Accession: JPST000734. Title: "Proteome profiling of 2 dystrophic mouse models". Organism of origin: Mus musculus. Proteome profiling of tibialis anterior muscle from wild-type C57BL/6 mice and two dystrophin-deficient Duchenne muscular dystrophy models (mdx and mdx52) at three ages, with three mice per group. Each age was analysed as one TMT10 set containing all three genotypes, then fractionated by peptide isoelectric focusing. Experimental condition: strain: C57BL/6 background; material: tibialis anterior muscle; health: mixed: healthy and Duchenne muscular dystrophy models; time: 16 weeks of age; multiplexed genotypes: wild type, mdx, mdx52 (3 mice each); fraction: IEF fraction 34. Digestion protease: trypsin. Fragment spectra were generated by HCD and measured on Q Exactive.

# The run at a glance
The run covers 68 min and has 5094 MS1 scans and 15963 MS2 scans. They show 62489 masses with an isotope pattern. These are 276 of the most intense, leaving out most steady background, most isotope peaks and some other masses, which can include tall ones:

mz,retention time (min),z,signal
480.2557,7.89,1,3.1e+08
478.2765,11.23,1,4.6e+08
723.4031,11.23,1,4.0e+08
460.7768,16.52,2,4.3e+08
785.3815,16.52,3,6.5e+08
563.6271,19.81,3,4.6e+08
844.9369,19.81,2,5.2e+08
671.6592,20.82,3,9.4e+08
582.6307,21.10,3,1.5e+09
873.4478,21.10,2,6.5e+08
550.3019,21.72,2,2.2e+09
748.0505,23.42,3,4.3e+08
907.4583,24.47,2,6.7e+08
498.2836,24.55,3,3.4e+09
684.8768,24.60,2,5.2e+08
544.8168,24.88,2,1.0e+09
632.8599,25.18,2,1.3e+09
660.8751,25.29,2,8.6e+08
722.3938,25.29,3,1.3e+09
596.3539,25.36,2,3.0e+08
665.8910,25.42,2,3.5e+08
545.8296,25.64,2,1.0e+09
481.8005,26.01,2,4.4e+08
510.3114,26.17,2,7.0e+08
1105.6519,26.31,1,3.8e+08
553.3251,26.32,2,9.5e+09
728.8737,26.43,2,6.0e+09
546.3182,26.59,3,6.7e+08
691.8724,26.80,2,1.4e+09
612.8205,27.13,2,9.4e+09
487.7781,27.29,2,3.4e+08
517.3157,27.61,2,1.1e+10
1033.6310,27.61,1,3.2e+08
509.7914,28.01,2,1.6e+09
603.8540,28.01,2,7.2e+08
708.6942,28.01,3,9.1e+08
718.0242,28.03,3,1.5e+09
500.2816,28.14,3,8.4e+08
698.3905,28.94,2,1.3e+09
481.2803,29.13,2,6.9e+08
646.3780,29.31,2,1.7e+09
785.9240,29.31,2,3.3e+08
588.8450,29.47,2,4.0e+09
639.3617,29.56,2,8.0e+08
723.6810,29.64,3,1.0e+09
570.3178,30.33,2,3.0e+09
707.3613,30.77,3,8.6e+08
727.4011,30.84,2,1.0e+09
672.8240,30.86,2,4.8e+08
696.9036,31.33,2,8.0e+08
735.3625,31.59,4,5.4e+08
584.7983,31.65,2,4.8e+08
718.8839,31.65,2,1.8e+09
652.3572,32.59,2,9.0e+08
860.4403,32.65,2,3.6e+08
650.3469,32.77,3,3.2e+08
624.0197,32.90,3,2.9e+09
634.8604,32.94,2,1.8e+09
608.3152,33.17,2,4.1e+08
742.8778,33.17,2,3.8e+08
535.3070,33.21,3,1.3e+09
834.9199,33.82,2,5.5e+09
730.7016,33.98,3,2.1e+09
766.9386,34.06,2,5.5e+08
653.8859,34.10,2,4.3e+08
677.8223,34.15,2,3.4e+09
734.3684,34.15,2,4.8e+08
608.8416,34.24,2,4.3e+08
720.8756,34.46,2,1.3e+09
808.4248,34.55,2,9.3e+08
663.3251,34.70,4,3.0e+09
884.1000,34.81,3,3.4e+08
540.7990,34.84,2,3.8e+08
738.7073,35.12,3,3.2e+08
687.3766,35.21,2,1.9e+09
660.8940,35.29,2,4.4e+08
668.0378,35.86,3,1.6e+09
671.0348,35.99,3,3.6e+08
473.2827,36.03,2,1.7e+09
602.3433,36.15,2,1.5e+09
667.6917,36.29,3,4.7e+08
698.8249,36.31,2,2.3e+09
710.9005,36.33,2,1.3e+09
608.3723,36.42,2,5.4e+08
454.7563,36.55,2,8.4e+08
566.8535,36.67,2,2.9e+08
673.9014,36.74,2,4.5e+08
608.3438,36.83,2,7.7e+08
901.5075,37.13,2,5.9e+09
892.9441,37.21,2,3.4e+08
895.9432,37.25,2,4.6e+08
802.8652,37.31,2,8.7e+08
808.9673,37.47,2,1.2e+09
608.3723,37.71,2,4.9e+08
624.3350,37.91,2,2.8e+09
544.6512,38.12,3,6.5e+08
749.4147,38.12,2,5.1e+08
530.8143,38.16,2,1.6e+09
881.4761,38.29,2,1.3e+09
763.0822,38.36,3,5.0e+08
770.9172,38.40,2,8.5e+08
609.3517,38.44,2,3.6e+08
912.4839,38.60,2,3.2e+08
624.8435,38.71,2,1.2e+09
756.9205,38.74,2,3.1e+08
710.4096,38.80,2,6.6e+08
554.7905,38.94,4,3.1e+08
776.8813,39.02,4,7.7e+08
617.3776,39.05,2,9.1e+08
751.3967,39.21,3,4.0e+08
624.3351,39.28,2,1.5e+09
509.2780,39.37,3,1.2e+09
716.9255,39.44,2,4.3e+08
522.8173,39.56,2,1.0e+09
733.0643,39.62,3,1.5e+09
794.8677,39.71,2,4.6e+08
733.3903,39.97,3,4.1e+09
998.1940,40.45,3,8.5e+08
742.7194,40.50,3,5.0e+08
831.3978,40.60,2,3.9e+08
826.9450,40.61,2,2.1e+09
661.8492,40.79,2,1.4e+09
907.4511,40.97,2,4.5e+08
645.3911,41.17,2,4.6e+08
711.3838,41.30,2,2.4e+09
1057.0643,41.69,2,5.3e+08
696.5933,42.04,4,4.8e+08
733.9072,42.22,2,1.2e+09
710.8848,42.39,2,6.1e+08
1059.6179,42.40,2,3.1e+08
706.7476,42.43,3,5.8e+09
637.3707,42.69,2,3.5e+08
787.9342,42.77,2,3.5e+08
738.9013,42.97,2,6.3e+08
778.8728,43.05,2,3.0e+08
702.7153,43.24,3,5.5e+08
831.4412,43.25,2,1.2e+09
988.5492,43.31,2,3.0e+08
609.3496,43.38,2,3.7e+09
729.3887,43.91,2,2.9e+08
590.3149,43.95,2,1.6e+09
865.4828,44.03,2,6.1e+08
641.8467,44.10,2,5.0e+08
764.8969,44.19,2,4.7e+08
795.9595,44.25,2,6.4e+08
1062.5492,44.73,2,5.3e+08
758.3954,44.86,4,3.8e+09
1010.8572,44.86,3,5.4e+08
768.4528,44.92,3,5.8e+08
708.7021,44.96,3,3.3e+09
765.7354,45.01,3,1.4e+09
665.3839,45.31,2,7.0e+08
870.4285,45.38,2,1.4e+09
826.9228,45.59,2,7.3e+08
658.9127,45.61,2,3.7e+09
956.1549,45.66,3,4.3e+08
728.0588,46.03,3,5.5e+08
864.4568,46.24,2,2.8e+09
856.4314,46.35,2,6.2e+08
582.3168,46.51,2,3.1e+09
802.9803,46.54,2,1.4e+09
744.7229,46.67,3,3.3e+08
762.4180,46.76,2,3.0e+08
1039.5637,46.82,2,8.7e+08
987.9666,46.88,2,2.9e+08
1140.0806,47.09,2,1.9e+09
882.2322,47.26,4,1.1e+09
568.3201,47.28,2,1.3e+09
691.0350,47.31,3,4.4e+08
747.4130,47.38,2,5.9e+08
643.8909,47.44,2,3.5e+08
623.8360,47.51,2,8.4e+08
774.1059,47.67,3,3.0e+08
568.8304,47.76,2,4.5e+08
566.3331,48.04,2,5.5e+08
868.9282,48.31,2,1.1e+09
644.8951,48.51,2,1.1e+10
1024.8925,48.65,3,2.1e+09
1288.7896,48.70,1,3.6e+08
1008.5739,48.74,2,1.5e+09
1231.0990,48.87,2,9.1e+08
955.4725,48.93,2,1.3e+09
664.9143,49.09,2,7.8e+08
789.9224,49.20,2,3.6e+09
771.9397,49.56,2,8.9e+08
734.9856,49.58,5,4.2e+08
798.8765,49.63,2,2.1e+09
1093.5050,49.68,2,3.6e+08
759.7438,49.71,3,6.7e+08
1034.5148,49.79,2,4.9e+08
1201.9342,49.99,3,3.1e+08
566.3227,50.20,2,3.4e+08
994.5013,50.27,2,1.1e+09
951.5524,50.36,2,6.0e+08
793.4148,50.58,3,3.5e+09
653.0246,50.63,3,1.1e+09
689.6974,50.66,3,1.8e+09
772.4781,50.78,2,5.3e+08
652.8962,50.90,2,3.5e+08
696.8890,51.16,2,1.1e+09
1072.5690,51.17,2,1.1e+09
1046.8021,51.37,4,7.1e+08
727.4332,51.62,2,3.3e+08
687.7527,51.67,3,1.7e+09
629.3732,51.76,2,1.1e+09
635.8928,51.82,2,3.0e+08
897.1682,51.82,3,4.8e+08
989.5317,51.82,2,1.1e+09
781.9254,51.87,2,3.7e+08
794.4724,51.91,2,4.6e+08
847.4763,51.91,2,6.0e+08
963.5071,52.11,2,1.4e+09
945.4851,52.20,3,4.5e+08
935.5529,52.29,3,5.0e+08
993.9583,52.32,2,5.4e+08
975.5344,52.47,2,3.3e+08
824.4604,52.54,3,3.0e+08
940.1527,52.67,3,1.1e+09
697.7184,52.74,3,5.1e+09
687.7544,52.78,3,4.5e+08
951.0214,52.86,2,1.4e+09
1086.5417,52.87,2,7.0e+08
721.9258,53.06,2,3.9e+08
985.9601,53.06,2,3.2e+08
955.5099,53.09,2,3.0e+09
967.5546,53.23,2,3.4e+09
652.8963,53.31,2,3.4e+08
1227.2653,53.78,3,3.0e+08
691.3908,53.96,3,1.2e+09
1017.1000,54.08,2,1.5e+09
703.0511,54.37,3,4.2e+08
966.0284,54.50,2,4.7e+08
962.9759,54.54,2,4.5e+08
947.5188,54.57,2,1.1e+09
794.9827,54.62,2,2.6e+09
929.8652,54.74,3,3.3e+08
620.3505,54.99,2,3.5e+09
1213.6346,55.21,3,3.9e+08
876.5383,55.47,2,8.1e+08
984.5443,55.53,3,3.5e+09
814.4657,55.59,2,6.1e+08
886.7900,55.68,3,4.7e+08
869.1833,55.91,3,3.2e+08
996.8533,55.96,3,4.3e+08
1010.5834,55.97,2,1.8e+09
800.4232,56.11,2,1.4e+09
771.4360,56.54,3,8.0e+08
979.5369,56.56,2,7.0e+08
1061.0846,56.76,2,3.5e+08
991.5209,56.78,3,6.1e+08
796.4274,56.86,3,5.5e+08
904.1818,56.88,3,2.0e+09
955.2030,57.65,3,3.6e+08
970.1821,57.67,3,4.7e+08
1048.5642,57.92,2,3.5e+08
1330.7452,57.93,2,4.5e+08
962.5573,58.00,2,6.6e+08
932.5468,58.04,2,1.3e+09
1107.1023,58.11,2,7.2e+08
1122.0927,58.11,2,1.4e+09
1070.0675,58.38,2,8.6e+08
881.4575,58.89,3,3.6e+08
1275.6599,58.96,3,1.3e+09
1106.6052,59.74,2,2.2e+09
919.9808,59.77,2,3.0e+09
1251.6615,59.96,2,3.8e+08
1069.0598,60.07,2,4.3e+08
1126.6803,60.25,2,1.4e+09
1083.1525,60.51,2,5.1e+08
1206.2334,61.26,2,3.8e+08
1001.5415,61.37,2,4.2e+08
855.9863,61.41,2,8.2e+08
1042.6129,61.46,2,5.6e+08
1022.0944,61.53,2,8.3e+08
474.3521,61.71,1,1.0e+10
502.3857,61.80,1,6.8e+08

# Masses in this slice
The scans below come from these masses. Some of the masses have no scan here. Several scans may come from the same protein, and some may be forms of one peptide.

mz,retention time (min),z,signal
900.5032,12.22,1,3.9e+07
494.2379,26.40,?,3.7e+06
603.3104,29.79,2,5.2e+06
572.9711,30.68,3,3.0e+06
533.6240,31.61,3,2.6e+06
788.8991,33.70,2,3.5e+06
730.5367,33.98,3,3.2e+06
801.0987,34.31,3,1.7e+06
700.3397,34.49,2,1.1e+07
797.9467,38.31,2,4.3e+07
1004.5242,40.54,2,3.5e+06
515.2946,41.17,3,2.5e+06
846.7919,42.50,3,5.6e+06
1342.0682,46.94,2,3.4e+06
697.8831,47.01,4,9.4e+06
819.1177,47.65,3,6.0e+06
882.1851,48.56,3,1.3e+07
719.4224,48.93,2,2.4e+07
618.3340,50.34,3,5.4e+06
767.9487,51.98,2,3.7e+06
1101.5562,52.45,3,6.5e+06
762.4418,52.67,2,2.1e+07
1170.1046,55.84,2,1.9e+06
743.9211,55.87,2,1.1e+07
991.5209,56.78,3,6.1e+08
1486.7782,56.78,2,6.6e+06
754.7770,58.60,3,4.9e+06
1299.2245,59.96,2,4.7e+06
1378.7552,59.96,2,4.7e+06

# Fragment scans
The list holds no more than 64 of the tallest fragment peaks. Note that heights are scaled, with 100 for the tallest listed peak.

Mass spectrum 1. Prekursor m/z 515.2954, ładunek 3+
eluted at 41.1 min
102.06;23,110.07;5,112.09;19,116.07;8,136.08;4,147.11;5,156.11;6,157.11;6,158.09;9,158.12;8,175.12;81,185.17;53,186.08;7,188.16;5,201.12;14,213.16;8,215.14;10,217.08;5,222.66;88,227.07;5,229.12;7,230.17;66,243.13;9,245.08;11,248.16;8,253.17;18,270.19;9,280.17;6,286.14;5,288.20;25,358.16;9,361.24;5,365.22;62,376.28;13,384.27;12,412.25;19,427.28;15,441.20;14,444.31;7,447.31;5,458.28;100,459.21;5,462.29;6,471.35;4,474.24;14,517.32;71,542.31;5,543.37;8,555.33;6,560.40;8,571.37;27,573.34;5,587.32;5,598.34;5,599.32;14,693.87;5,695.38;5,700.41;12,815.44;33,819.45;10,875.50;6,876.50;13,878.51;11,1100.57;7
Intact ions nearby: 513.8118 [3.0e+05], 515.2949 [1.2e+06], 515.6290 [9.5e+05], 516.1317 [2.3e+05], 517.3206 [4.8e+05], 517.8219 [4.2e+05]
Peptide matches: {"[TMT6plex]-K[Succinyl]LEDLGDLRR": "90%"}
Source protein: Protein Hook homolog 3 (Hook3, Q8BUK6)
Explained peaks:
  102.06 immonium E
  112.09 immonium R-NH3
  157.11 y1-H2O
  158.09 y1-NH3
  175.12 y1
  201.12 int DL-CO
  215.14 int LE-CO
  217.08 int ED-CO
  222.66 y3++
  227.07 int ED-H2O
  229.12 int DL
  230.17 tag ion
  243.13 int LE
  245.08 int ED
  270.19 int LR
  280.17 y4++
  286.14 int DLG
  358.16 int LED
  365.22 y6++
  427.28 y3-NH3
  444.31 y3
  458.28 b1
  542.31 y4-NH3
  543.37 a2
  571.37 b2
  598.34 y5-H2O
  599.32 y5-NH3
  700.41 b3
  815.44 b4
  1100.57 b7

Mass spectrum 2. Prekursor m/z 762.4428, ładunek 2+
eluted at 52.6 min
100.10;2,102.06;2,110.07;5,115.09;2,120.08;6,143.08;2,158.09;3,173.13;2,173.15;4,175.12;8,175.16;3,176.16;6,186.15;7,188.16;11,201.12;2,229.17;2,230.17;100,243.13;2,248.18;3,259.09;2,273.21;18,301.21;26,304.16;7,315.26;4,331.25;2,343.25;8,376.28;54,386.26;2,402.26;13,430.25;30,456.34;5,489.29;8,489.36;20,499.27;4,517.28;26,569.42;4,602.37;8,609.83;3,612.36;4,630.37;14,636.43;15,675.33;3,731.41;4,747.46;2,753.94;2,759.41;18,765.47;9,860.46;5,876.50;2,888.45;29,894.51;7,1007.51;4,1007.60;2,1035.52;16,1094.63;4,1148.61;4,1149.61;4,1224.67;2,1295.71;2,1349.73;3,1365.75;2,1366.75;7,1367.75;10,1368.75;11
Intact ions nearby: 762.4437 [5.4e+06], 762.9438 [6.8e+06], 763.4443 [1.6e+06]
Peptide matches: {"[TMT6plex]-AESLEEFIK[TMT6plex]": "99%"}
Source protein: Laminin subunit alpha-2 (Lama2, Q60675)
Explained peaks:
  102.06 immonium E
  120.08 immonium F
  173.13 int SL-CO
  201.12 int SL
  230.17 tag ion
  243.13 int LE
  259.09 int EE
  273.21 a1
  301.21 b1
  376.28 y1
  402.26 a2
  430.25 b2
  489.29 a3
  489.36 y2
  499.27 b3-H2O
  517.28 b3
  602.37 a4
  612.36 b4-H2O
  630.37 b4
  636.43 y3
  731.41 a5
  747.46 y4-H2O
  759.41 b5
  765.47 y4
  860.46 a6
  876.50 y5-H2O
  888.45 b6
  894.51 y5
  1007.60 y6
  1035.52 b7
  1094.63 y7
  1148.61 b8
  1149.61 b8 13C

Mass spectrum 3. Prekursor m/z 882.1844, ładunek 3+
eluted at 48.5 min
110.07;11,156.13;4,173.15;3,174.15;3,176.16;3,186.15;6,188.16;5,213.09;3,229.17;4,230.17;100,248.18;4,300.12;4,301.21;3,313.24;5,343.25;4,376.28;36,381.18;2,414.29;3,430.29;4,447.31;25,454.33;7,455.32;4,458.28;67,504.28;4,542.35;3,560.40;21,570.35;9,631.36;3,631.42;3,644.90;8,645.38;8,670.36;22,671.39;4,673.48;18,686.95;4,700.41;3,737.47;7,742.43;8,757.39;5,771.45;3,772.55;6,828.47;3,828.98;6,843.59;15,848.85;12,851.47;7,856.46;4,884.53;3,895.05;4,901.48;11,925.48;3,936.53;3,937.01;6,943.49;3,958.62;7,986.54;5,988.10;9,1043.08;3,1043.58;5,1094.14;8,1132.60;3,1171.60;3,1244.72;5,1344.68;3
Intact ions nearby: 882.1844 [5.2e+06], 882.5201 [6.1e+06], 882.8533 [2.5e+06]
Peptide matches: {"[TMT6plex]-K[Succinyl]PDSVSVETGK[TMT6plex]DAVILAK[TMT6plex]": "90%"}
Source protein: Myosin-binding protein C, fast-type (Mybpc2, Q5XKE0)
Explained peaks:
  213.09 int PD
  230.17 tag ion
  300.12 int PDS
  376.28 y1
  430.29 a1
  447.31 y2
  458.28 b1
  560.40 y3
  631.36 int TGK[TMT6plex]D
  645.38 int ETGK[TMT6plex]
  670.36 b3
  673.48 y4
  686.95 y9++
  737.47 y10++
  757.39 b4
  772.55 y5
  828.47 a5
  843.59 y6
  856.46 b5
  895.05 y13++
  901.48 b12++
  925.48 b6-H2O
  937.01 b13++
  943.49 b6
  958.62 y7
  986.54 b14++
  988.10 y15++
  1043.08 b15++
  1043.58 b15++ 13C
  1094.14 y17++
  1171.60 b8

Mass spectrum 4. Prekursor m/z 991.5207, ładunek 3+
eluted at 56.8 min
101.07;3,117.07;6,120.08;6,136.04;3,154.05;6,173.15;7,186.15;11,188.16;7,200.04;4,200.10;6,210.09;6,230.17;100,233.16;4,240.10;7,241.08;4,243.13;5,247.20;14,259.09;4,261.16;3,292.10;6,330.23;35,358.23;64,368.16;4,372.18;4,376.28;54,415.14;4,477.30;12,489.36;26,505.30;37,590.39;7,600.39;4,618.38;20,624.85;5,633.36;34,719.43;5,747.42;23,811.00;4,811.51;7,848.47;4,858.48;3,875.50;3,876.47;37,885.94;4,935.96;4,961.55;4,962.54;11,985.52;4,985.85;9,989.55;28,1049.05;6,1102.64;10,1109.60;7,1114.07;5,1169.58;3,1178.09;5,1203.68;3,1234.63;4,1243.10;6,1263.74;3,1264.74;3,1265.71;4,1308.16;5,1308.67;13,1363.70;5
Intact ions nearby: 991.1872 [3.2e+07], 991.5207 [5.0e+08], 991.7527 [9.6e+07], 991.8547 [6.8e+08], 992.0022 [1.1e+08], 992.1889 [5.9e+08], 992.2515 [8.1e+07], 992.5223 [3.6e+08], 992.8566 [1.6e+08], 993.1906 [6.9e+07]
Peptide matches: {"[TMT6plex]-QFLEELLTTQC[Carbamidomethyl]DRFSQEEIK[TMT6plex]": "99%"}
Source protein: Myosin regulatory light chain 11 (Myl11, P97457)
Explained peaks:
  101.07 immonium Q
  120.08 immonium F
  230.17 tag ion
  233.16 int FL-CO
  241.08 int EE-H2O
  243.13 int LE
  259.09 int EE
  261.16 int FL
  330.23 a1
  358.23 b1
  372.18 int LEE
  376.28 y1
  477.30 a2
  489.36 y2
  505.30 b2
  590.39 a3
  600.39 y3-H2O
  618.38 b3
  624.85 y8-NH3++
  633.36 y8++
  719.43 a4
  747.42 b4
  848.47 a5
  858.48 y5-NH3
  875.50 y5
  876.47 b5
  935.96 y13++
  961.55 a6
  962.54 y6
  985.52 p-H2O+++
  985.85 p-NH3+++
  989.55 b6
  1049.05 y15++
  1102.64 b7
  1109.60 y7
  1203.68 b8
  1234.63 y18++
  1265.71 y8
  1308.16 y19++
  1308.67 y19++ 13C
  1363.70 y9-NH3

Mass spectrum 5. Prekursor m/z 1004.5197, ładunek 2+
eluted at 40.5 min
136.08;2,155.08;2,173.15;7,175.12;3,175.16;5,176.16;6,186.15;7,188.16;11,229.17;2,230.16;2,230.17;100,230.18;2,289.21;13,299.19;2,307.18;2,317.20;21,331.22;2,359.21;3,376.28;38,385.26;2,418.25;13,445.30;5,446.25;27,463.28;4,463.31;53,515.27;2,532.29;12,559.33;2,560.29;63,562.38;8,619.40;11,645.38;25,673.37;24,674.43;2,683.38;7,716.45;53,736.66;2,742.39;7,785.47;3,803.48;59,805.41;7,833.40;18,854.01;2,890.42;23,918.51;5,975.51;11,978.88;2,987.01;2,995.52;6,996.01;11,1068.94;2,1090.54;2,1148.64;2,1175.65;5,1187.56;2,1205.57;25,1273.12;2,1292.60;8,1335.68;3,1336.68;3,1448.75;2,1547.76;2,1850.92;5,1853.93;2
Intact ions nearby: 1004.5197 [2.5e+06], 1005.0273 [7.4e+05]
Peptide matches: {"[TMT6plex]-SENIC[Carbamidomethyl]GLSDSPGVSK[TMT6plex]": "90%"}
Source protein: Myosin-binding protein C, fast-type (Mybpc2, Q5XKE0)
Explained peaks:
  155.08 int PG
  230.17 tag ion
  289.21 a1
  317.20 b1
  376.28 y1
  418.25 a2
  445.30 y2-H2O
  446.25 b2
  463.31 y2
  532.29 a3
  560.29 b3
  562.38 y3
  619.40 y4
  645.38 a4
  673.37 b4
  716.45 y5
  785.47 y6-H2O
  803.48 y6
  805.41 a5
  833.40 b5
  890.42 b6
  918.51 y7
  995.52 p-H2O++
  996.01 p-NH3++
  1090.54 b8
  1175.65 y10
  1187.56 b9-H2O
  1205.57 b9
  1292.60 b10
  1335.68 y11
  1336.68 y11 13C

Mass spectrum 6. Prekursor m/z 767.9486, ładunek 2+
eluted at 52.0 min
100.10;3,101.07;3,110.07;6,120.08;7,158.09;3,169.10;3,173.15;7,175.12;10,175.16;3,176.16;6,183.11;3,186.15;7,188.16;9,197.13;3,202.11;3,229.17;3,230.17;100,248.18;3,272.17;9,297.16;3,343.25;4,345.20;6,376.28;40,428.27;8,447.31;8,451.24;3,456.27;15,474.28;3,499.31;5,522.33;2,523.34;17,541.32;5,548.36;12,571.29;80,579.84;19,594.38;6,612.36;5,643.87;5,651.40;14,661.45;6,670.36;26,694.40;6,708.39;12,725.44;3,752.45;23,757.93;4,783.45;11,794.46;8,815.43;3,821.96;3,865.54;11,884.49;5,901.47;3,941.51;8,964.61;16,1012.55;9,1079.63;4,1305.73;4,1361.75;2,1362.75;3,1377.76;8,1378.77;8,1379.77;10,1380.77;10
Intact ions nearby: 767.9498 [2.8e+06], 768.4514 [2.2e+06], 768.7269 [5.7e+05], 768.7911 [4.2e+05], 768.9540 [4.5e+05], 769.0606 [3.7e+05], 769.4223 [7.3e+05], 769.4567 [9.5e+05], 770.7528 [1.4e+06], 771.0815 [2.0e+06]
Peptide matches: {"[TMT6plex]-PEDVITGAFK[TMT6plex]": "99%"}
Source protein: Myosin regulatory light chain 11 (Myl11, P97457)
Explained peaks:
  120.08 immonium F
  230.17 tag ion
  376.28 y1
  428.27 a2
  456.27 b2
  523.34 y2
  571.29 b3
  594.38 y3
  651.40 y4
  670.36 b4
  752.45 y5
  783.45 b5
  865.54 y6
  884.49 b6
  941.51 b7
  964.61 y7
  1012.55 b8
  1079.63 y8

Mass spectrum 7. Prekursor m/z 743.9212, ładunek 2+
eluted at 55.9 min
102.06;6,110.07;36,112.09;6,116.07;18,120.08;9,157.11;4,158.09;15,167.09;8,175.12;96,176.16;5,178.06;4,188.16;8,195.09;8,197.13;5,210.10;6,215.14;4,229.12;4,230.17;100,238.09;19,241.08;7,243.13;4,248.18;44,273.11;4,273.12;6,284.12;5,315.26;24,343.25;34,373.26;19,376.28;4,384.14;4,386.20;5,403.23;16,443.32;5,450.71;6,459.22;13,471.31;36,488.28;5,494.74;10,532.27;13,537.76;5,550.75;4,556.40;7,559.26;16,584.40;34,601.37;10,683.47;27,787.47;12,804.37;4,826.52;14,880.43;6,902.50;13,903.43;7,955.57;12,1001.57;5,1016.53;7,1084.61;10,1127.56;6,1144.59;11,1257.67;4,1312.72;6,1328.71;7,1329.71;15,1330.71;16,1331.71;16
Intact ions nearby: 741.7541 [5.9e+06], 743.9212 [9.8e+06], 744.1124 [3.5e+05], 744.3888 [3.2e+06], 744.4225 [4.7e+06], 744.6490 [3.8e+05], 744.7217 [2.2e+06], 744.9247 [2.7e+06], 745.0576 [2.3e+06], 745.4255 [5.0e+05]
Peptide matches: {"[TMT6plex]-IQLLEEELDR": "99%"}
Source protein: Tropomyosin alpha-4 chain (Tpm4, Q6IRU2)
Explained peaks:
  102.06 immonium E
  112.09 immonium R-NH3
  157.11 y1-H2O
  158.09 y1-NH3
  175.12 y1
  215.14 int LE-CO
  229.12 int LD
  230.17 tag ion
  243.13 int LE
  273.12 y2-NH3
  315.26 a1
  343.25 b1
  386.20 y3-NH3
  403.23 y3
  443.32 a2
  471.31 b2
  532.27 y4
  556.40 a3
  584.40 b3
  826.52 b5
  955.57 b6
  1016.53 y8
  1084.61 b7
  1127.56 y9-NH3
  1144.59 y9
  1312.72 b9

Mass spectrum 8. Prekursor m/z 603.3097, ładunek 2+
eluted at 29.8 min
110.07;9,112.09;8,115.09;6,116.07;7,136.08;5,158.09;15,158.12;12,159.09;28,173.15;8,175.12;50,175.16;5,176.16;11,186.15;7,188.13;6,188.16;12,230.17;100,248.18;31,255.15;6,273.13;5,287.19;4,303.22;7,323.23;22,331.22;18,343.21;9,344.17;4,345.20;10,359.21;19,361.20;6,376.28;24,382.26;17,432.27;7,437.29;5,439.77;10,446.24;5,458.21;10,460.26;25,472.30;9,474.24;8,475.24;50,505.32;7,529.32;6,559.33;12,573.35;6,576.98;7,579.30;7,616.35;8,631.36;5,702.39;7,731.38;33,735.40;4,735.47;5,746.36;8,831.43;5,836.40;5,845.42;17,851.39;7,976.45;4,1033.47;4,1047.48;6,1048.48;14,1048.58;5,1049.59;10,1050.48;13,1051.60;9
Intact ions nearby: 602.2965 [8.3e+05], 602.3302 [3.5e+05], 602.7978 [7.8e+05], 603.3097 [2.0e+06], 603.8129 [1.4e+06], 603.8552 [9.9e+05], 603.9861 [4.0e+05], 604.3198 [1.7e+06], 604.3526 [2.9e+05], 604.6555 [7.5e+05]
Peptide matches: {"[TMT6plex]-TEVGDNWR": "99%"}
Source protein: Protein Hook homolog 3 (Hook3, Q8BUK6)
Explained peaks:
  112.09 immonium R-NH3
  158.09 y1-NH3
  159.09 immonium W
  175.12 y1
  230.17 tag ion
  303.22 a1
  331.22 b1
  344.17 y2-NH3
  361.20 y2
  432.27 a2
  458.21 y3-NH3
  460.26 b2
  475.24 y3
  559.33 b3
  616.35 b4
  731.38 b5
  746.36 y6
  845.42 b6

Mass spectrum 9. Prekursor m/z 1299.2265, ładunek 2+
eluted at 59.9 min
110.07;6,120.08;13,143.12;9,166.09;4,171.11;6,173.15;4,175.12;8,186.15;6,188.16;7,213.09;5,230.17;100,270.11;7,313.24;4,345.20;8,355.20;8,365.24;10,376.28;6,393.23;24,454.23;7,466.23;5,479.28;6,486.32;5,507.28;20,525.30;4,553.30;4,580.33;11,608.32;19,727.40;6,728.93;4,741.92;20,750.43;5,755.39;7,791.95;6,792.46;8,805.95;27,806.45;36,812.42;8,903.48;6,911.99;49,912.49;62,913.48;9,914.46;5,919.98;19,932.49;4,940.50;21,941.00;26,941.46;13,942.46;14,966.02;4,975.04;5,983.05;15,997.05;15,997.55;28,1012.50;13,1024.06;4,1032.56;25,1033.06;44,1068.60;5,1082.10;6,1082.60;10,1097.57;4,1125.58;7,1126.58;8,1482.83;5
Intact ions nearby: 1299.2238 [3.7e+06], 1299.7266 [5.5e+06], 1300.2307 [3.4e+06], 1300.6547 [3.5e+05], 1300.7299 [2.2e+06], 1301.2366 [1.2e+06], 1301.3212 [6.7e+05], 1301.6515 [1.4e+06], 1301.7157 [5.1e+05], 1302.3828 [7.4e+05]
Peptide matches: {"[TMT6plex]-YNTFGEALK[TMT6plex]QPDGIAVVGIF": "99%"}
Source protein: Carbonic anhydrase 3 (Ca3, P16015)
Explained peaks:
  120.08 immonium F
  166.09 y1
  230.17 tag ion
  270.11 int PDG
  365.24 a1
  393.23 b1
  454.23 int PDGIA
  479.28 a2
  507.28 b2
  553.30 int PDGIAV
  580.33 a3
  608.32 b3
  727.40 a4
  755.39 b4
  805.95 b10++
  806.45 b10++ 13C
  812.42 b5
  903.48 b12-NH3++
  911.99 b12++
  912.49 b12++ 13C
  940.50 b13++
  941.00 b13++ 13C
  941.46 b6
  942.46 b6 13C
  997.05 b14++
  997.55 b14++ 13C
  1012.50 b7
  1024.06 b15-NH3++
  1032.56 b15++
  1033.06 b15++ 13C
  1082.10 b16++
  1082.60 b16++ 13C
  1125.58 b8
  1126.58 b8 13C
  1482.83 b9

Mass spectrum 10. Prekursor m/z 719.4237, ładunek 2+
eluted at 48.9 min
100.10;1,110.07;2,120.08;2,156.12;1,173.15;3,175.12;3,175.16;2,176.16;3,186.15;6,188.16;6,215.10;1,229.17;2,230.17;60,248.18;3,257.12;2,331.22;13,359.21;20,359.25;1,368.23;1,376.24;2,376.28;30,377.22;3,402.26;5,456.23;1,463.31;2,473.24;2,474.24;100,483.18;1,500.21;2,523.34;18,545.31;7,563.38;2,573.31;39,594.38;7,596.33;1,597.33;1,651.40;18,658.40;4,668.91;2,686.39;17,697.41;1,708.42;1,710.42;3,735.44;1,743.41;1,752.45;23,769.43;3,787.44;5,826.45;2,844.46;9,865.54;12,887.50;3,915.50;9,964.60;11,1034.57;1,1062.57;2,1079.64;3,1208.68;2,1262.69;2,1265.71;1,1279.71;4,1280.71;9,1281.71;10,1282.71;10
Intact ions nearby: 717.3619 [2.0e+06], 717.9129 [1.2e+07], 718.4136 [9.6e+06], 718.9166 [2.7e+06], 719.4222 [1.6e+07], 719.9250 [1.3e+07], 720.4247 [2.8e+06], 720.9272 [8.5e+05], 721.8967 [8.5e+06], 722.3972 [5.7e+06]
Against scan 6, the neutral mass is about 97.05 Da lighter. Recurring here: that scan's y1, y2, y3, y4, y5, y6, y7 and y8. Moved by the same mass: scan 6's b2 to 359.21 (b1 here), b3 to 474.24 (b2 here), b4 to 573.31 (b3 here), b5 to 686.39 (b4 here), b6 to 787.44 (b5 here).
Peptide matches: {"[TMT6plex]-EDVITGAFK[TMT6plex]": "99%"}
Source protein: Myosin regulatory light chain 11 (Myl11, P97457)
Explained peaks:
  120.08 immonium F
  215.10 int DV
  230.17 tag ion
  331.22 a1
  359.21 b1
  359.25 y1-NH3
  376.28 y1
  456.23 b2-H2O
  474.24 b2
  523.34 y2
  545.31 a3
  573.31 b3
  594.38 y3
  651.40 y4
  658.40 a4
  686.39 b4
  710.42 p-H2O++
  752.45 y5
  769.43 b5-H2O
  787.44 b5
  826.45 b6-H2O
  844.46 b6
  865.54 y6
  887.50 a7
  915.50 b7
  964.60 y7
  1034.57 a8
  1062.57 b8
  1079.64 y8

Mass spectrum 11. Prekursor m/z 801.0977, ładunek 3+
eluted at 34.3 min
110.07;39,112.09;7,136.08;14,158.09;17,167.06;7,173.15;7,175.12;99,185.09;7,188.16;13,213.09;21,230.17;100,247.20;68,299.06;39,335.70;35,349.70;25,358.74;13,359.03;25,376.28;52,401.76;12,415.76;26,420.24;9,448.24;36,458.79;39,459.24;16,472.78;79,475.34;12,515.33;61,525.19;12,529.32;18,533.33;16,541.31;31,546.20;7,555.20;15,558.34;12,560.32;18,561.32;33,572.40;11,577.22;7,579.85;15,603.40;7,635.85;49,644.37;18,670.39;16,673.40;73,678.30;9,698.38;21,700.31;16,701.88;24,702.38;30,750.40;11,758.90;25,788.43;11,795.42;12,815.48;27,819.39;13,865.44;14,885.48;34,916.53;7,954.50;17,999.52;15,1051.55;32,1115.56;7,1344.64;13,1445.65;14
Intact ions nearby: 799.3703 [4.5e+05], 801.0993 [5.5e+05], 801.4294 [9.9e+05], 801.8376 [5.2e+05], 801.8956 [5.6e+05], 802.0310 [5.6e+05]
Peptide matches: {"[TMT6plex]-K[TMT6plex]ENNLTEDNPDLSVAQR": "99%"}
Source protein: Sentrin-specific protease 7 (Senp7, Q8BUH8)
Explained peaks:
  112.09 immonium R-NH3
  158.09 y1-NH3
  175.12 y1
  230.17 tag ion
  358.74 b2++
  415.76 b3++
  472.78 b4++
  529.32 b5++
  560.32 y5
  579.85 b6++
  635.85 b7-NH3++
  644.37 b7++
  673.40 y6
  701.88 b8++
  702.38 b8++ 13C
  750.40 b9-NH3++
  758.90 b9++
  788.43 y7
  795.42 p-NH3+++
  885.48 y8
  999.52 y9
  1344.64 y12

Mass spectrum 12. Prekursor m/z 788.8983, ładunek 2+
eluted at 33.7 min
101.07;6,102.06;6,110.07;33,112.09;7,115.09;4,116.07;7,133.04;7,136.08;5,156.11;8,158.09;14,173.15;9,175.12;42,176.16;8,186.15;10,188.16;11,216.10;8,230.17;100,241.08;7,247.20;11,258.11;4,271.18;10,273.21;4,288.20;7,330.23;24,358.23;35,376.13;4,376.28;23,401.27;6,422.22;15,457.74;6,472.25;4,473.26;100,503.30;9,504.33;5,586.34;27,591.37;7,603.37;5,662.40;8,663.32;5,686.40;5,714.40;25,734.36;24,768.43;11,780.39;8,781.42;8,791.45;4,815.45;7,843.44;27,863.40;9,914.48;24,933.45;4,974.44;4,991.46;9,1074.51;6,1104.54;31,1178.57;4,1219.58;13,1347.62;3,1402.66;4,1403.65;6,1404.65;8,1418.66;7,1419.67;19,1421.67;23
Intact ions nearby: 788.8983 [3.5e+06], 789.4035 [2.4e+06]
Peptide matches: {"[TMT6plex]-QDLQEAC[Carbamidomethyl]SQLR": "90%"}
Source protein: Membrane associated guanylate kinase-like protein (Mpp3, Q6XE40)
Explained peaks:
  101.07 immonium Q
  102.06 immonium E
  112.09 immonium R-NH3
  133.04 immonium C(cam)
  158.09 y1-NH3
  175.12 y1
  216.10 int SQ
  230.17 tag ion
  258.11 int QE
  271.18 y2-NH3
  288.20 y2
  330.23 a1
  358.23 b1
  376.13 int C[Carbamidomethyl]SQ
  473.26 b2
  503.30 y4
  586.34 b3
  663.32 y5
  686.40 a4
  714.40 b4
  734.36 y6
  780.39 p-NH3++
  815.45 a5
  843.44 b5
  863.40 y7
  914.48 b6
  974.44 y8-NH3
  991.46 y8
  1074.51 b7
  1104.54 y9
  1219.58 y10

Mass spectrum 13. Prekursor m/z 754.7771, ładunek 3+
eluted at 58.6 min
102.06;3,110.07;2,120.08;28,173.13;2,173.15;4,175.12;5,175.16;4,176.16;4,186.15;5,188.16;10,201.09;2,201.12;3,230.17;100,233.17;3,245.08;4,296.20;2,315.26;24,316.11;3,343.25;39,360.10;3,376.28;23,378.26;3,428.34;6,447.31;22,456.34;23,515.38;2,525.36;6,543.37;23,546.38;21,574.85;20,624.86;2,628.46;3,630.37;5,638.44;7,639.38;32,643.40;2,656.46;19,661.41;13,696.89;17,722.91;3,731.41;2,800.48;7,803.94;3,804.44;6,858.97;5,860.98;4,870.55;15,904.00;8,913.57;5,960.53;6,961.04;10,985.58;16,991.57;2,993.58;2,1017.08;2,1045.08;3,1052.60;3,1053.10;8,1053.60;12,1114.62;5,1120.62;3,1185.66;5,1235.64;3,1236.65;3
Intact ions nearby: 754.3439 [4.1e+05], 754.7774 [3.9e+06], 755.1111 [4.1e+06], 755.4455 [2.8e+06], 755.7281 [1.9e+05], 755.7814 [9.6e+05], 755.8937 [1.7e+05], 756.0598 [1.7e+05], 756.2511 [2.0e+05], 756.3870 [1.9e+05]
Peptide matches: {"[TMT6plex]-LLSLVDDEAFIRDVAK[TMT6plex]": "99%"}
Source protein: Glycogen phosphorylase, brain form (Pygb, Q8CI94)
Explained peaks:
  102.06 immonium E
  120.08 immonium F
  173.13 int LS-CO
  201.09 int EA
  201.12 int LS
  230.17 tag ion
  245.08 int DE
  315.26 a1
  316.11 int DEA
  343.25 b1
  360.10 int DDE
  376.28 y1
  428.34 a2
  447.31 y2
  456.34 b2
  515.38 a3
  525.36 b3-H2O
  543.37 b3
  546.38 y3
  574.85 y8++
  628.46 a4
  630.37 y9-H2O++
  638.44 b4-H2O
  639.38 y9++
  643.40 y4-H2O
  656.46 b4
  661.41 y4
  696.89 y10++
  800.48 y5-NH3
  803.94 y12++
  858.97 b13++
  870.55 b6
  904.00 y14++
  913.57 y6-NH3
  960.53 y15++
  961.04 y15++ 13C
  985.58 b7
  1114.62 b8
  1185.66 b9

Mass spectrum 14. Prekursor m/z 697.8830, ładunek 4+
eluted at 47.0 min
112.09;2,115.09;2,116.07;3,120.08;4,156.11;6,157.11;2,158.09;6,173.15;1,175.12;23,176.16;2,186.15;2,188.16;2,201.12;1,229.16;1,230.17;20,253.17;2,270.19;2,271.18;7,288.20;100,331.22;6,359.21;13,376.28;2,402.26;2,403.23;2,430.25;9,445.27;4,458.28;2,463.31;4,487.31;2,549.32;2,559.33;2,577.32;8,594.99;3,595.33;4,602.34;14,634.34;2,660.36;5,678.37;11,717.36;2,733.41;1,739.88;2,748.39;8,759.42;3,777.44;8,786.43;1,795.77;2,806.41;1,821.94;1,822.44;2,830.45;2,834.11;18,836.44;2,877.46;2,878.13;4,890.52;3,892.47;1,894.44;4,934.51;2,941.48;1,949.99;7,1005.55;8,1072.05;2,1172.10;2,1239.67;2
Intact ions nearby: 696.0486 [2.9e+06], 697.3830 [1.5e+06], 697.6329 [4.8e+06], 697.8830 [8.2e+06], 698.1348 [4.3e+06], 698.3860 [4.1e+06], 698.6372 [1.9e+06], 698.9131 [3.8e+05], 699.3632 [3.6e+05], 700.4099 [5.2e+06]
Peptide matches: {"[TMT6plex]-EAFTVIDQN[Ammonia-loss]RDGIIDK[TMT6plex]EDLR": "20%", "[TMT6plex]-EAFTVIDQ[Ammonia-loss]NRDGIIDK[TMT6plex]EDLR": "15%"}
Source protein: Myosin regulatory light chain 11 (Myl11, P97457), if the peptide is right
Explained peaks, assuming the first:
  112.09 immonium R-NH3
  120.08 immonium F
  157.11 y1-H2O
  158.09 y1-NH3
  175.12 y1
  201.12 int TV
  230.17 tag ion
  270.19 y2-H2O
  271.18 y2-NH3
  288.20 y2
  331.22 a1
  359.21 b1
  402.26 a2
  403.23 y3
  430.25 b2
  445.27 y5++
  487.31 int K[TMT6plex]E
  549.32 a3
  559.33 y7++
  577.32 b3
  595.33 y13+++
  602.34 int DK[TMT6plex]E
  660.36 b4-H2O
  678.37 b4
  717.36 int DK[TMT6plex]ED
  759.42 b5-H2O
  777.44 b5
  890.52 b6
  892.47 y13++
  941.48 b15-H2O++
  949.99 y14++
  1005.55 b7

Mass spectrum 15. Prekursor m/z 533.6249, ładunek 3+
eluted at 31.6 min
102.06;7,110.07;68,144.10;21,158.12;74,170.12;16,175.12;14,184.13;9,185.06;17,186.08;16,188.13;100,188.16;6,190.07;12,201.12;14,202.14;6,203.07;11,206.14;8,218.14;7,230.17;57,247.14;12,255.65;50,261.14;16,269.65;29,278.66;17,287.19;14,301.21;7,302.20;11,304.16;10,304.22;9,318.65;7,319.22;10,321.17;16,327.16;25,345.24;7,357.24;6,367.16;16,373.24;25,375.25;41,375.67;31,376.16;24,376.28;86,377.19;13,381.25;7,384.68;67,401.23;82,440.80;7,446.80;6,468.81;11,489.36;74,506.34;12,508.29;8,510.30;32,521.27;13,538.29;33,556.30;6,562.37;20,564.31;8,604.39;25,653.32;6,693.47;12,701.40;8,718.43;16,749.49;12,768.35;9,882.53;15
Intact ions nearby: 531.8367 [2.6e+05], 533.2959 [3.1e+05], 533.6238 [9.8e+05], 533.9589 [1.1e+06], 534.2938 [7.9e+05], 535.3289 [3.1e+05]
Peptide matches: {"[TMT6plex]-GNHN[Deamidated]DLNDLK[TMT6plex]": "99%"}
Source protein: Laminin subunit alpha-2 (Lama2, Q60675)
Explained peaks:
  110.07 immonium H
  230.17 tag ion
  261.14 b3-NH3++
  269.65 b3++
  287.19 b1
  318.65 b4-NH3++
  327.16 b4++
  373.24 a2
  375.67 b5-H2O++
  376.16 b5-NH3++
  376.28 y1
  384.68 b5++
  401.23 b2
  489.36 y2
  510.30 a3
  521.27 b3-NH3
  538.29 b3
  604.39 y3
  653.32 b4
  701.40 y4-NH3
  718.43 y4
  768.35 b5

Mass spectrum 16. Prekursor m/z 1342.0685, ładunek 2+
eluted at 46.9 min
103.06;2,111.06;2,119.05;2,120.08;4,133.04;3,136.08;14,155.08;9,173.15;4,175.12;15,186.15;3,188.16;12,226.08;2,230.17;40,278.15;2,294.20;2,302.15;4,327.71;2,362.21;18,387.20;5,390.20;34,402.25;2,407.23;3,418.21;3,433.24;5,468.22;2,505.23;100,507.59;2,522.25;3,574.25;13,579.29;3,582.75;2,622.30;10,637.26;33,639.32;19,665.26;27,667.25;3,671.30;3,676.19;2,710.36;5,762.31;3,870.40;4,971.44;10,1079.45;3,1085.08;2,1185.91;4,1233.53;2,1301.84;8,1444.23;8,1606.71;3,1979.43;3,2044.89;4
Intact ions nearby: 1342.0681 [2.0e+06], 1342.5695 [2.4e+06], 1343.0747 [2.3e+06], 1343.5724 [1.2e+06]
Peptide matches: {"[TMT6plex]-C[Carbamidomethyl]DC[Carbamidomethyl]PPGYSGLSC[Carbamidomethyl]ETC[Carbamidomethyl]APGFYR": "99%"}
Source protein: Laminin subunit alpha-2 (Lama2, Q60675)
Explained peaks:
  120.08 immonium F
  133.04 immonium C(cam)
  136.08 immonium Y
  155.08 int PG
  175.12 y1
  230.17 tag ion
  302.15 int PGF
  362.21 a1
  390.20 b1
  468.22 y3-NH3
  505.23 b2
  622.30 y5-NH3
  637.26 a3
  639.32 y5
  665.26 b3
  710.36 y6
  762.31 b4
  870.40 y7
  971.44 y8
  1079.45 b7

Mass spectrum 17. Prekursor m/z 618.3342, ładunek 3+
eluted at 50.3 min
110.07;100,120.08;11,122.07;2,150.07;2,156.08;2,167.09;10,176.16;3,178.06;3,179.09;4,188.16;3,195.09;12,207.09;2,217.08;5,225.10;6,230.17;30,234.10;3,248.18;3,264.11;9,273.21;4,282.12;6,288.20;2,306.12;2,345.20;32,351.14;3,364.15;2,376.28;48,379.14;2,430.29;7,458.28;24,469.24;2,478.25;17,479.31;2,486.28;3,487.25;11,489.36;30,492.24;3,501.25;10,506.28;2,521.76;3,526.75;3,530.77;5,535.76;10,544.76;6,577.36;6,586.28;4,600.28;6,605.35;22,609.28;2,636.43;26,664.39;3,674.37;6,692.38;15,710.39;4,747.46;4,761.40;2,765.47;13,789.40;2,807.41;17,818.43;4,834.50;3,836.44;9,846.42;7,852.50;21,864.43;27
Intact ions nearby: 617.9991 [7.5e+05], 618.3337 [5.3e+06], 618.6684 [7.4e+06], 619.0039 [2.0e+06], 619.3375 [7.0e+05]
Peptide matches: {"[TMT6plex]-DLFSDGHSEFLK[TMT6plex]": "99%"}
Source protein: Protein disulfide-isomerase A3 (Pdia3, P27773)
Explained peaks:
  110.07 immonium H
  120.08 immonium F
  167.09 int GH-CO
  195.09 int GH
  207.09 int HS-H2O
  217.08 int SE
  225.10 int HS
  230.17 tag ion
  264.11 int GHS-H2O
  282.12 int GHS
  345.20 b1
  364.15 int SEF
  376.28 y1
  430.29 a2
  458.28 b2
  486.28 y6-H2O++
  489.36 y2
  492.24 b7-H2O++
  501.25 b7++
  535.76 b8-H2O++
  544.76 b8++
  577.36 a3
  600.28 b9-H2O++
  605.35 b3
  609.28 b9++
  636.43 y3
  664.39 a4
  674.37 b4-H2O
  692.38 b4
  747.46 y4-H2O
  765.47 y4
  789.40 b5-H2O
  807.41 b5
  834.50 y5-H2O
  836.44 a6
  846.42 b6-H2O
  852.50 y5
  864.43 b6

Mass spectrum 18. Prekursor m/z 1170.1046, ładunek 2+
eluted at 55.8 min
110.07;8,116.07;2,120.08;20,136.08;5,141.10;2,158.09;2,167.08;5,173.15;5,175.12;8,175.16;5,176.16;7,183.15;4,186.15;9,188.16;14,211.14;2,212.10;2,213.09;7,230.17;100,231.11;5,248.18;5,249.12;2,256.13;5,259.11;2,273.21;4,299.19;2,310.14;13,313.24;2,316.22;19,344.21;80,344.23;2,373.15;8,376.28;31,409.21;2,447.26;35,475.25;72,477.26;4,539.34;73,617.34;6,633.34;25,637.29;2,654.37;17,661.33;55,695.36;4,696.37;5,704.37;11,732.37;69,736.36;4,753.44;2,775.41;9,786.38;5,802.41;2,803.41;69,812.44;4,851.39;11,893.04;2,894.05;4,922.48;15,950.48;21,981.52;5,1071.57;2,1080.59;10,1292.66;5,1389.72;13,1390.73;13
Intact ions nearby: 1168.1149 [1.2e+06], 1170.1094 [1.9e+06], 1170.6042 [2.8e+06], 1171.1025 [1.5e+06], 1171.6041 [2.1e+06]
Peptide matches: {"[TMT6plex]-NMWAAFPPDVGGNVDYK[TMT6plex]": "99%"}
Source protein: Myosin regulatory light chain 11 (Myl11, P97457)
Explained peaks:
  120.08 immonium F
  136.08 immonium Y
  213.09 int PD
  230.17 tag ion
  310.14 int PPD
  316.22 a1
  344.21 b1
  376.28 y1
  409.21 int PPDV
  447.26 a2
  475.25 b2
  539.34 y2
  633.34 a3
  654.37 y3
  661.33 b3
  695.36 y11++
  704.37 a4
  732.37 b4
  753.44 y4
  775.41 a5
  786.38 b5-NH3
  803.41 b5
  922.48 a6
  950.48 b6
  981.52 y7
  1080.59 y8
  1292.66 y10
  1389.72 y11
  1390.73 y11 13C

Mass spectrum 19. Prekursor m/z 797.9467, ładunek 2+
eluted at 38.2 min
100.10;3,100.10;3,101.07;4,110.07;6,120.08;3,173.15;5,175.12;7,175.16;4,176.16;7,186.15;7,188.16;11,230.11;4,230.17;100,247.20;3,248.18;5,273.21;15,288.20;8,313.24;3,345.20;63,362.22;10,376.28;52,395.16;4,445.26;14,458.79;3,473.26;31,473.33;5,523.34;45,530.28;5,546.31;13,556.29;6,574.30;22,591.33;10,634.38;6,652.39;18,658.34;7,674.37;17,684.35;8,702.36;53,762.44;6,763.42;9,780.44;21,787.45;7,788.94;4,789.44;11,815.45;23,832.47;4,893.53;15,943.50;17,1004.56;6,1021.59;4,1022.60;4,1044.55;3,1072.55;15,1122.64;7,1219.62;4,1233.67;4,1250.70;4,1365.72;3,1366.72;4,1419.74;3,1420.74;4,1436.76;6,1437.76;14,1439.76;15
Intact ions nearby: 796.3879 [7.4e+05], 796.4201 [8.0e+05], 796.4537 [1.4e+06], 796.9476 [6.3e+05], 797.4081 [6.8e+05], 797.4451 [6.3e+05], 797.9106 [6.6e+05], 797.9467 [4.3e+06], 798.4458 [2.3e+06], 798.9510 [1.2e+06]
Peptide matches: {"[TMT6plex]-DQTQIQEFK[TMT6plex]": "99%"}
Source protein: Myosin regulatory light chain 11 (Myl11, P97457)
Explained peaks:
  101.07 immonium Q
  120.08 immonium F
  230.11 int QT
  230.17 tag ion
  345.20 b1
  376.28 y1
  445.26 a2
  473.26 b2
  523.34 y2
  546.31 a3
  556.29 b3-H2O
  574.30 b3
  634.38 y3-H2O
  652.39 y3
  674.37 a4
  684.35 b4-H2O
  702.36 b4
  762.44 y4-H2O
  763.42 y4-NH3
  780.44 y4
  787.45 a5
  788.94 p-H2O++
  789.44 p-NH3++
  815.45 b5
  893.53 y5
  943.50 b6
  1004.56 y6-NH3
  1021.59 y6
  1022.60 y6 13C
  1044.55 a7
  1072.55 b7
  1122.64 y7
  1219.62 b8
  1233.67 y8-NH3
  1250.70 y8

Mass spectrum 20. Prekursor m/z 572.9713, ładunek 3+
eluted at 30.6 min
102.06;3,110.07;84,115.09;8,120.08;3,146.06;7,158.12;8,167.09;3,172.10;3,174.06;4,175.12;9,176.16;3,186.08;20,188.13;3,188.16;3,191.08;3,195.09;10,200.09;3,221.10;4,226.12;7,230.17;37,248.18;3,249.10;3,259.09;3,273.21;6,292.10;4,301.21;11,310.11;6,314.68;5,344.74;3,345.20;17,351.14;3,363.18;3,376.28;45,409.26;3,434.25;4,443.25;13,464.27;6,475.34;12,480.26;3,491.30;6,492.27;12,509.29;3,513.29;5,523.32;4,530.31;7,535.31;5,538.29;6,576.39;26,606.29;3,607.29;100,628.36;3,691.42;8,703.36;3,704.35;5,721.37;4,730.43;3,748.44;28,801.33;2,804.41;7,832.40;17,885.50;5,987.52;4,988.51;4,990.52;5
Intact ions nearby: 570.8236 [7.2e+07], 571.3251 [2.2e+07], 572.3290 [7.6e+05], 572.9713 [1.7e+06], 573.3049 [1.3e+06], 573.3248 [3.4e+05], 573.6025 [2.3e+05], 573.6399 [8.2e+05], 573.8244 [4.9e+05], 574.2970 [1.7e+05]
Peptide matches: {"[TMT6plex]-DFDPQHGDTVK[TMT6plex]": "99%"}
Source protein: Tyrosine-protein kinase HCK (Hck, P08103)
Explained peaks:
  110.07 immonium H
  120.08 immonium F
  167.09 int HG-CO
  195.09 int HG
  226.12 int PQ
  230.17 tag ion
  310.11 int HGD
  345.20 b1
  363.18 int PQH
  376.28 y1
  434.25 y6-H2O++
  443.25 y6++
  464.27 a2
  475.34 y2
  492.27 b2
  576.39 y3
  607.29 b3
  691.42 y4
  704.35 b4
  730.43 y5-H2O
  748.44 y5
  804.41 a5
  832.40 b5
  885.50 y6

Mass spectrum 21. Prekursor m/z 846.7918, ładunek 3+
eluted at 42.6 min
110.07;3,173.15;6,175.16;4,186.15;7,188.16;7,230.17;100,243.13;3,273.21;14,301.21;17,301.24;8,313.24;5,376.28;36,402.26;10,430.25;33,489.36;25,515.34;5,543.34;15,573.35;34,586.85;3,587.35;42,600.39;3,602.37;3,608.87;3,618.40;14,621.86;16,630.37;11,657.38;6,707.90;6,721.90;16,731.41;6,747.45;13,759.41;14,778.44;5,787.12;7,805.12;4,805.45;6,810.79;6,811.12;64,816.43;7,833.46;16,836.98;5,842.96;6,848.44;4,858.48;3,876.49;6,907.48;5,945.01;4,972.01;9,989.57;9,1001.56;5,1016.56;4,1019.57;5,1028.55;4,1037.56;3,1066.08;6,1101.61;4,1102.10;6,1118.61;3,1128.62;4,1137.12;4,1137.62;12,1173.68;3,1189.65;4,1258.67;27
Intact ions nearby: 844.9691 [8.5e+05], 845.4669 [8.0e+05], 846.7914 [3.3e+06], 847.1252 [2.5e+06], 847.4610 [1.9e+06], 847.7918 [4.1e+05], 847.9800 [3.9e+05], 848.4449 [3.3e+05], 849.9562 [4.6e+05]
Peptide matches: {"[TMT6plex]-AEVSELK[TMT6plex]C[Carbamidomethyl]GDLEEELK[TMT6plex] isolated at M+2": "90%"}
Source protein: Tropomyosin alpha-4 chain (Tpm4, Q6IRU2)
Explained peaks:
  230.17 tag ion
  273.21 a1
  301.21 b1
  376.28 y1
  402.26 a2
  430.25 b2
  489.36 y2
  600.39 y3-H2O
  618.40 y3
  747.45 y4
  858.48 b6
  876.49 y5
  989.57 y6

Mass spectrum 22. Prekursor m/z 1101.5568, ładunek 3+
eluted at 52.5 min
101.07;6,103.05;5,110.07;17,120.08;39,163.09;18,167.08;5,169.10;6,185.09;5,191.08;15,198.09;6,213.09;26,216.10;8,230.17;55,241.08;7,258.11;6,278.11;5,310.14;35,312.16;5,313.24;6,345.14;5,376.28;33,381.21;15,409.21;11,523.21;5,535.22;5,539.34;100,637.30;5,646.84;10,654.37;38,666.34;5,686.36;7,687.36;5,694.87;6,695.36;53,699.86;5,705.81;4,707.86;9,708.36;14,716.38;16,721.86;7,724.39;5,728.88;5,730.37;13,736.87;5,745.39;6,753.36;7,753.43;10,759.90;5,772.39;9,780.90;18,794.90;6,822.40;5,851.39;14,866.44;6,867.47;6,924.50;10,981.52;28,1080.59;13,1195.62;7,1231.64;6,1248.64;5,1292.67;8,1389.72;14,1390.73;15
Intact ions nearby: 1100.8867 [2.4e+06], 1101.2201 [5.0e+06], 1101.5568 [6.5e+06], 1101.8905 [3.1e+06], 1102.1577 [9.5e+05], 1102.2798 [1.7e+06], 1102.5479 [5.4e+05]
Peptide matches: {"[TMT6plex]-FSQEEIK[Succinyl]NMWAAFPPDVGGNVDYK[TMT6plex] isolated at M+2": "30%", "[TMT6plex]-FSQ[Deamidated]EEIK[Succinyl]NMWAAFPPDVGGNVDYK[TMT6plex] isolated at M+1": "5%"}
Source protein: Myosin regulatory light chain 11 (Myl11, P97457), if the peptide is right
Explained peaks, assuming the first:
  101.07 immonium Q
  120.08 immonium F
  185.09 int PD-CO
  198.09 int SQ-H2O
  213.09 int PD
  216.10 int SQ
  230.17 tag ion
  258.11 int QE
  310.14 int PPD
  312.16 int PDV
  345.14 int SQE
  376.28 y1
  409.21 int PPDV
  539.34 y2
  646.84 y10++
  654.37 y3
  686.36 y11-H2O++
  695.36 y11++
  753.43 y4
  759.90 y12-H2O++
  867.47 y5
  924.50 y6
  981.52 y7
  1080.59 y8
  1195.62 y9
  1292.67 y10
  1389.72 y11
  1390.73 y11 13C

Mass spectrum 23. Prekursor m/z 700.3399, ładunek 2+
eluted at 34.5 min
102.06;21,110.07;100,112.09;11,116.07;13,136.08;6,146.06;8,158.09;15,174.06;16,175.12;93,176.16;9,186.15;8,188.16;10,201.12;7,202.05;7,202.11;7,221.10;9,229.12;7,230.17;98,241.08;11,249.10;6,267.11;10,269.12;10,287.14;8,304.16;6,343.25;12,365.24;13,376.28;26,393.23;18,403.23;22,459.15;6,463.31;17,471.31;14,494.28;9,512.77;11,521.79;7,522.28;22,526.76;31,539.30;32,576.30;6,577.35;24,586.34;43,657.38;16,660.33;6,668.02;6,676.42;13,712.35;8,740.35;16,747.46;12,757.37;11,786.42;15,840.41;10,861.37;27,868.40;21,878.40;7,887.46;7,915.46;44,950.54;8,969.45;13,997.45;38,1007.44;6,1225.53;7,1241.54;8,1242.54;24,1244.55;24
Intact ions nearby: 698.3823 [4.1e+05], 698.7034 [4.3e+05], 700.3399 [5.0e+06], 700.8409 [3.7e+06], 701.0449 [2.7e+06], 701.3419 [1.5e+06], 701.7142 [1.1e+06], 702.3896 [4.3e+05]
Peptide matches: {"[TMT6plex]-YEW[Dioxidation]QEVER": "90%"}
Source protein: Cyclin-dependent kinase inhibitor 1B (Cdkn1b, P46414)
Explained peaks:
  102.06 immonium E
  112.09 immonium R-NH3
  136.08 immonium Y
  158.09 y1-NH3
  175.12 y1
  230.17 tag ion
  287.14 y2-NH3
  304.16 y2
  365.24 a1
  393.23 b1
  403.23 y3
  494.28 a2
  522.28 b2
  660.33 y5
  712.35 a3
  740.35 b3
  840.41 a4
  861.37 y6-NH3
  868.40 b4
  878.40 y6
  969.45 a5
  997.45 b5
  1007.44 y7

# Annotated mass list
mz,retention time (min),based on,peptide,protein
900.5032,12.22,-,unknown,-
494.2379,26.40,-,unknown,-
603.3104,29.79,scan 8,[TMT6plex]-TEVGDNWR,Hook3
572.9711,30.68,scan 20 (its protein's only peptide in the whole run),[TMT6plex]-DFDPQHGDTVK[TMT6plex],Hck (rests on one peptide)
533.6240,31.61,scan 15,[TMT6plex]-GNHN[Deamidated]DLNDLK[TMT6plex],Lama2
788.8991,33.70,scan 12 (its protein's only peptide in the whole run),[TMT6plex]-QDLQEAC[Carbamidomethyl]SQLR,Mpp3 (rests on one peptide)
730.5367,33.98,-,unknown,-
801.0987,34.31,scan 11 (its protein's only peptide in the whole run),[TMT6plex]-K[TMT6plex]ENNLTEDNPDLSVAQR,Senp7 (rests on one peptide)
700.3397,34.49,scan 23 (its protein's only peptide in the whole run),[TMT6plex]-YEW[Dioxidation]QEVER,Cdkn1b (rests on one peptide)
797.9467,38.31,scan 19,[TMT6plex]-DQTQIQEFK[TMT6plex],Myl11
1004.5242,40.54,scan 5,[TMT6plex]-SENIC[Carbamidomethyl]GLSDSPGVSK[TMT6plex],Mybpc2
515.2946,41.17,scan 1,[TMT6plex]-K[Succinyl]LEDLGDLRR,Hook3
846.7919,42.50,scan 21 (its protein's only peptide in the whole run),[TMT6plex]-AEVSELK[TMT6plex]C[Carbamidomethyl]GDLEEELK[TMT6plex] isolated at M+2,Tpm4 (rests on one peptide)
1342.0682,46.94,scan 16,[TMT6plex]-C[Carbamidomethyl]DC[Carbamidomethyl]PPGYSGLSC[Carbamidomethyl]ETC[Carbamidomethyl]APGFYR,Lama2
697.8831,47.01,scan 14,[TMT6plex]-EAFTVIDQN[Ammonia-loss]RDGIIDK[TMT6plex]EDLR (only a guess),"Myl11, if the peptide is right"
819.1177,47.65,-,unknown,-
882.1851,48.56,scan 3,[TMT6plex]-K[Succinyl]PDSVSVETGK[TMT6plex]DAVILAK[TMT6plex],Mybpc2
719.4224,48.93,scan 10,[TMT6plex]-EDVITGAFK[TMT6plex],Myl11
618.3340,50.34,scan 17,[TMT6plex]-DLFSDGHSEFLK[TMT6plex],Pdia3
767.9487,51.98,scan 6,[TMT6plex]-PEDVITGAFK[TMT6plex],Myl11
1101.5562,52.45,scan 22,[TMT6plex]-FSQEEIK[Succinyl]NMWAAFPPDVGGNVDYK[TMT6plex] isolated at M+2 (only a guess),"Myl11, if the peptide is right"
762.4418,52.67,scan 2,[TMT6plex]-AESLEEFIK[TMT6plex],Lama2
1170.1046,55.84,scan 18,[TMT6plex]-NMWAAFPPDVGGNVDYK[TMT6plex],Myl11
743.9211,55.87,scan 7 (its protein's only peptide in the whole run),[TMT6plex]-IQLLEEELDR,Tpm4 (rests on one peptide)
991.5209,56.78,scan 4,[TMT6plex]-QFLEELLTTQC[Carbamidomethyl]DRFSQEEIK[TMT6plex],Myl11
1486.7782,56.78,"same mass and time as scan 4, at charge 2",[TMT6plex]-QFLEELLTTQC[Carbamidomethyl]DRFSQEEIK[TMT6plex],Myl11
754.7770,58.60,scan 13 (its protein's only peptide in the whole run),[TMT6plex]-LLSLVDDEAFIRDVAK[TMT6plex],Pygb (rests on one peptide)
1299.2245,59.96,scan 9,[TMT6plex]-YNTFGEALK[TMT6plex]QPDGIAVVGIF,Ca3
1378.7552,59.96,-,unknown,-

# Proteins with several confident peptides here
- Scans 1 and 8: 2 peptides of Protein Hook homolog 3 (Hook3, Q8BUK6). These scans cover residues 63-70 and 326-335 of its 718 residues.
- Scans 2, 15 and 16: 3 peptides of Laminin subunit alpha-2 (Lama2, Q60675). These scans cover residues 1376-1396, 1671-1679 and 1986-1995 of its 3118 residues.
- Scans 3 and 5: 2 peptides of Myosin-binding protein C, fast-type (Mybpc2, Q5XKE0). These scans cover residues 53-70 and 1003-1017 of its 1136 residues.
- Scans 4, 6, 10, 18 and 19: 5 peptides of Myosin regulatory light chain 11 (Myl11, P97457). These scans cover residues 23-31, 96-105 and 118-154 of its 169 residues. Scans 14 and 22 may belong here too.
- Scans 7 and 21: 2 peptides of Tropomyosin alpha-4 chain (Tpm4, Q6IRU2). These scans cover residues 56-65 and 147-162 of its 248 residues.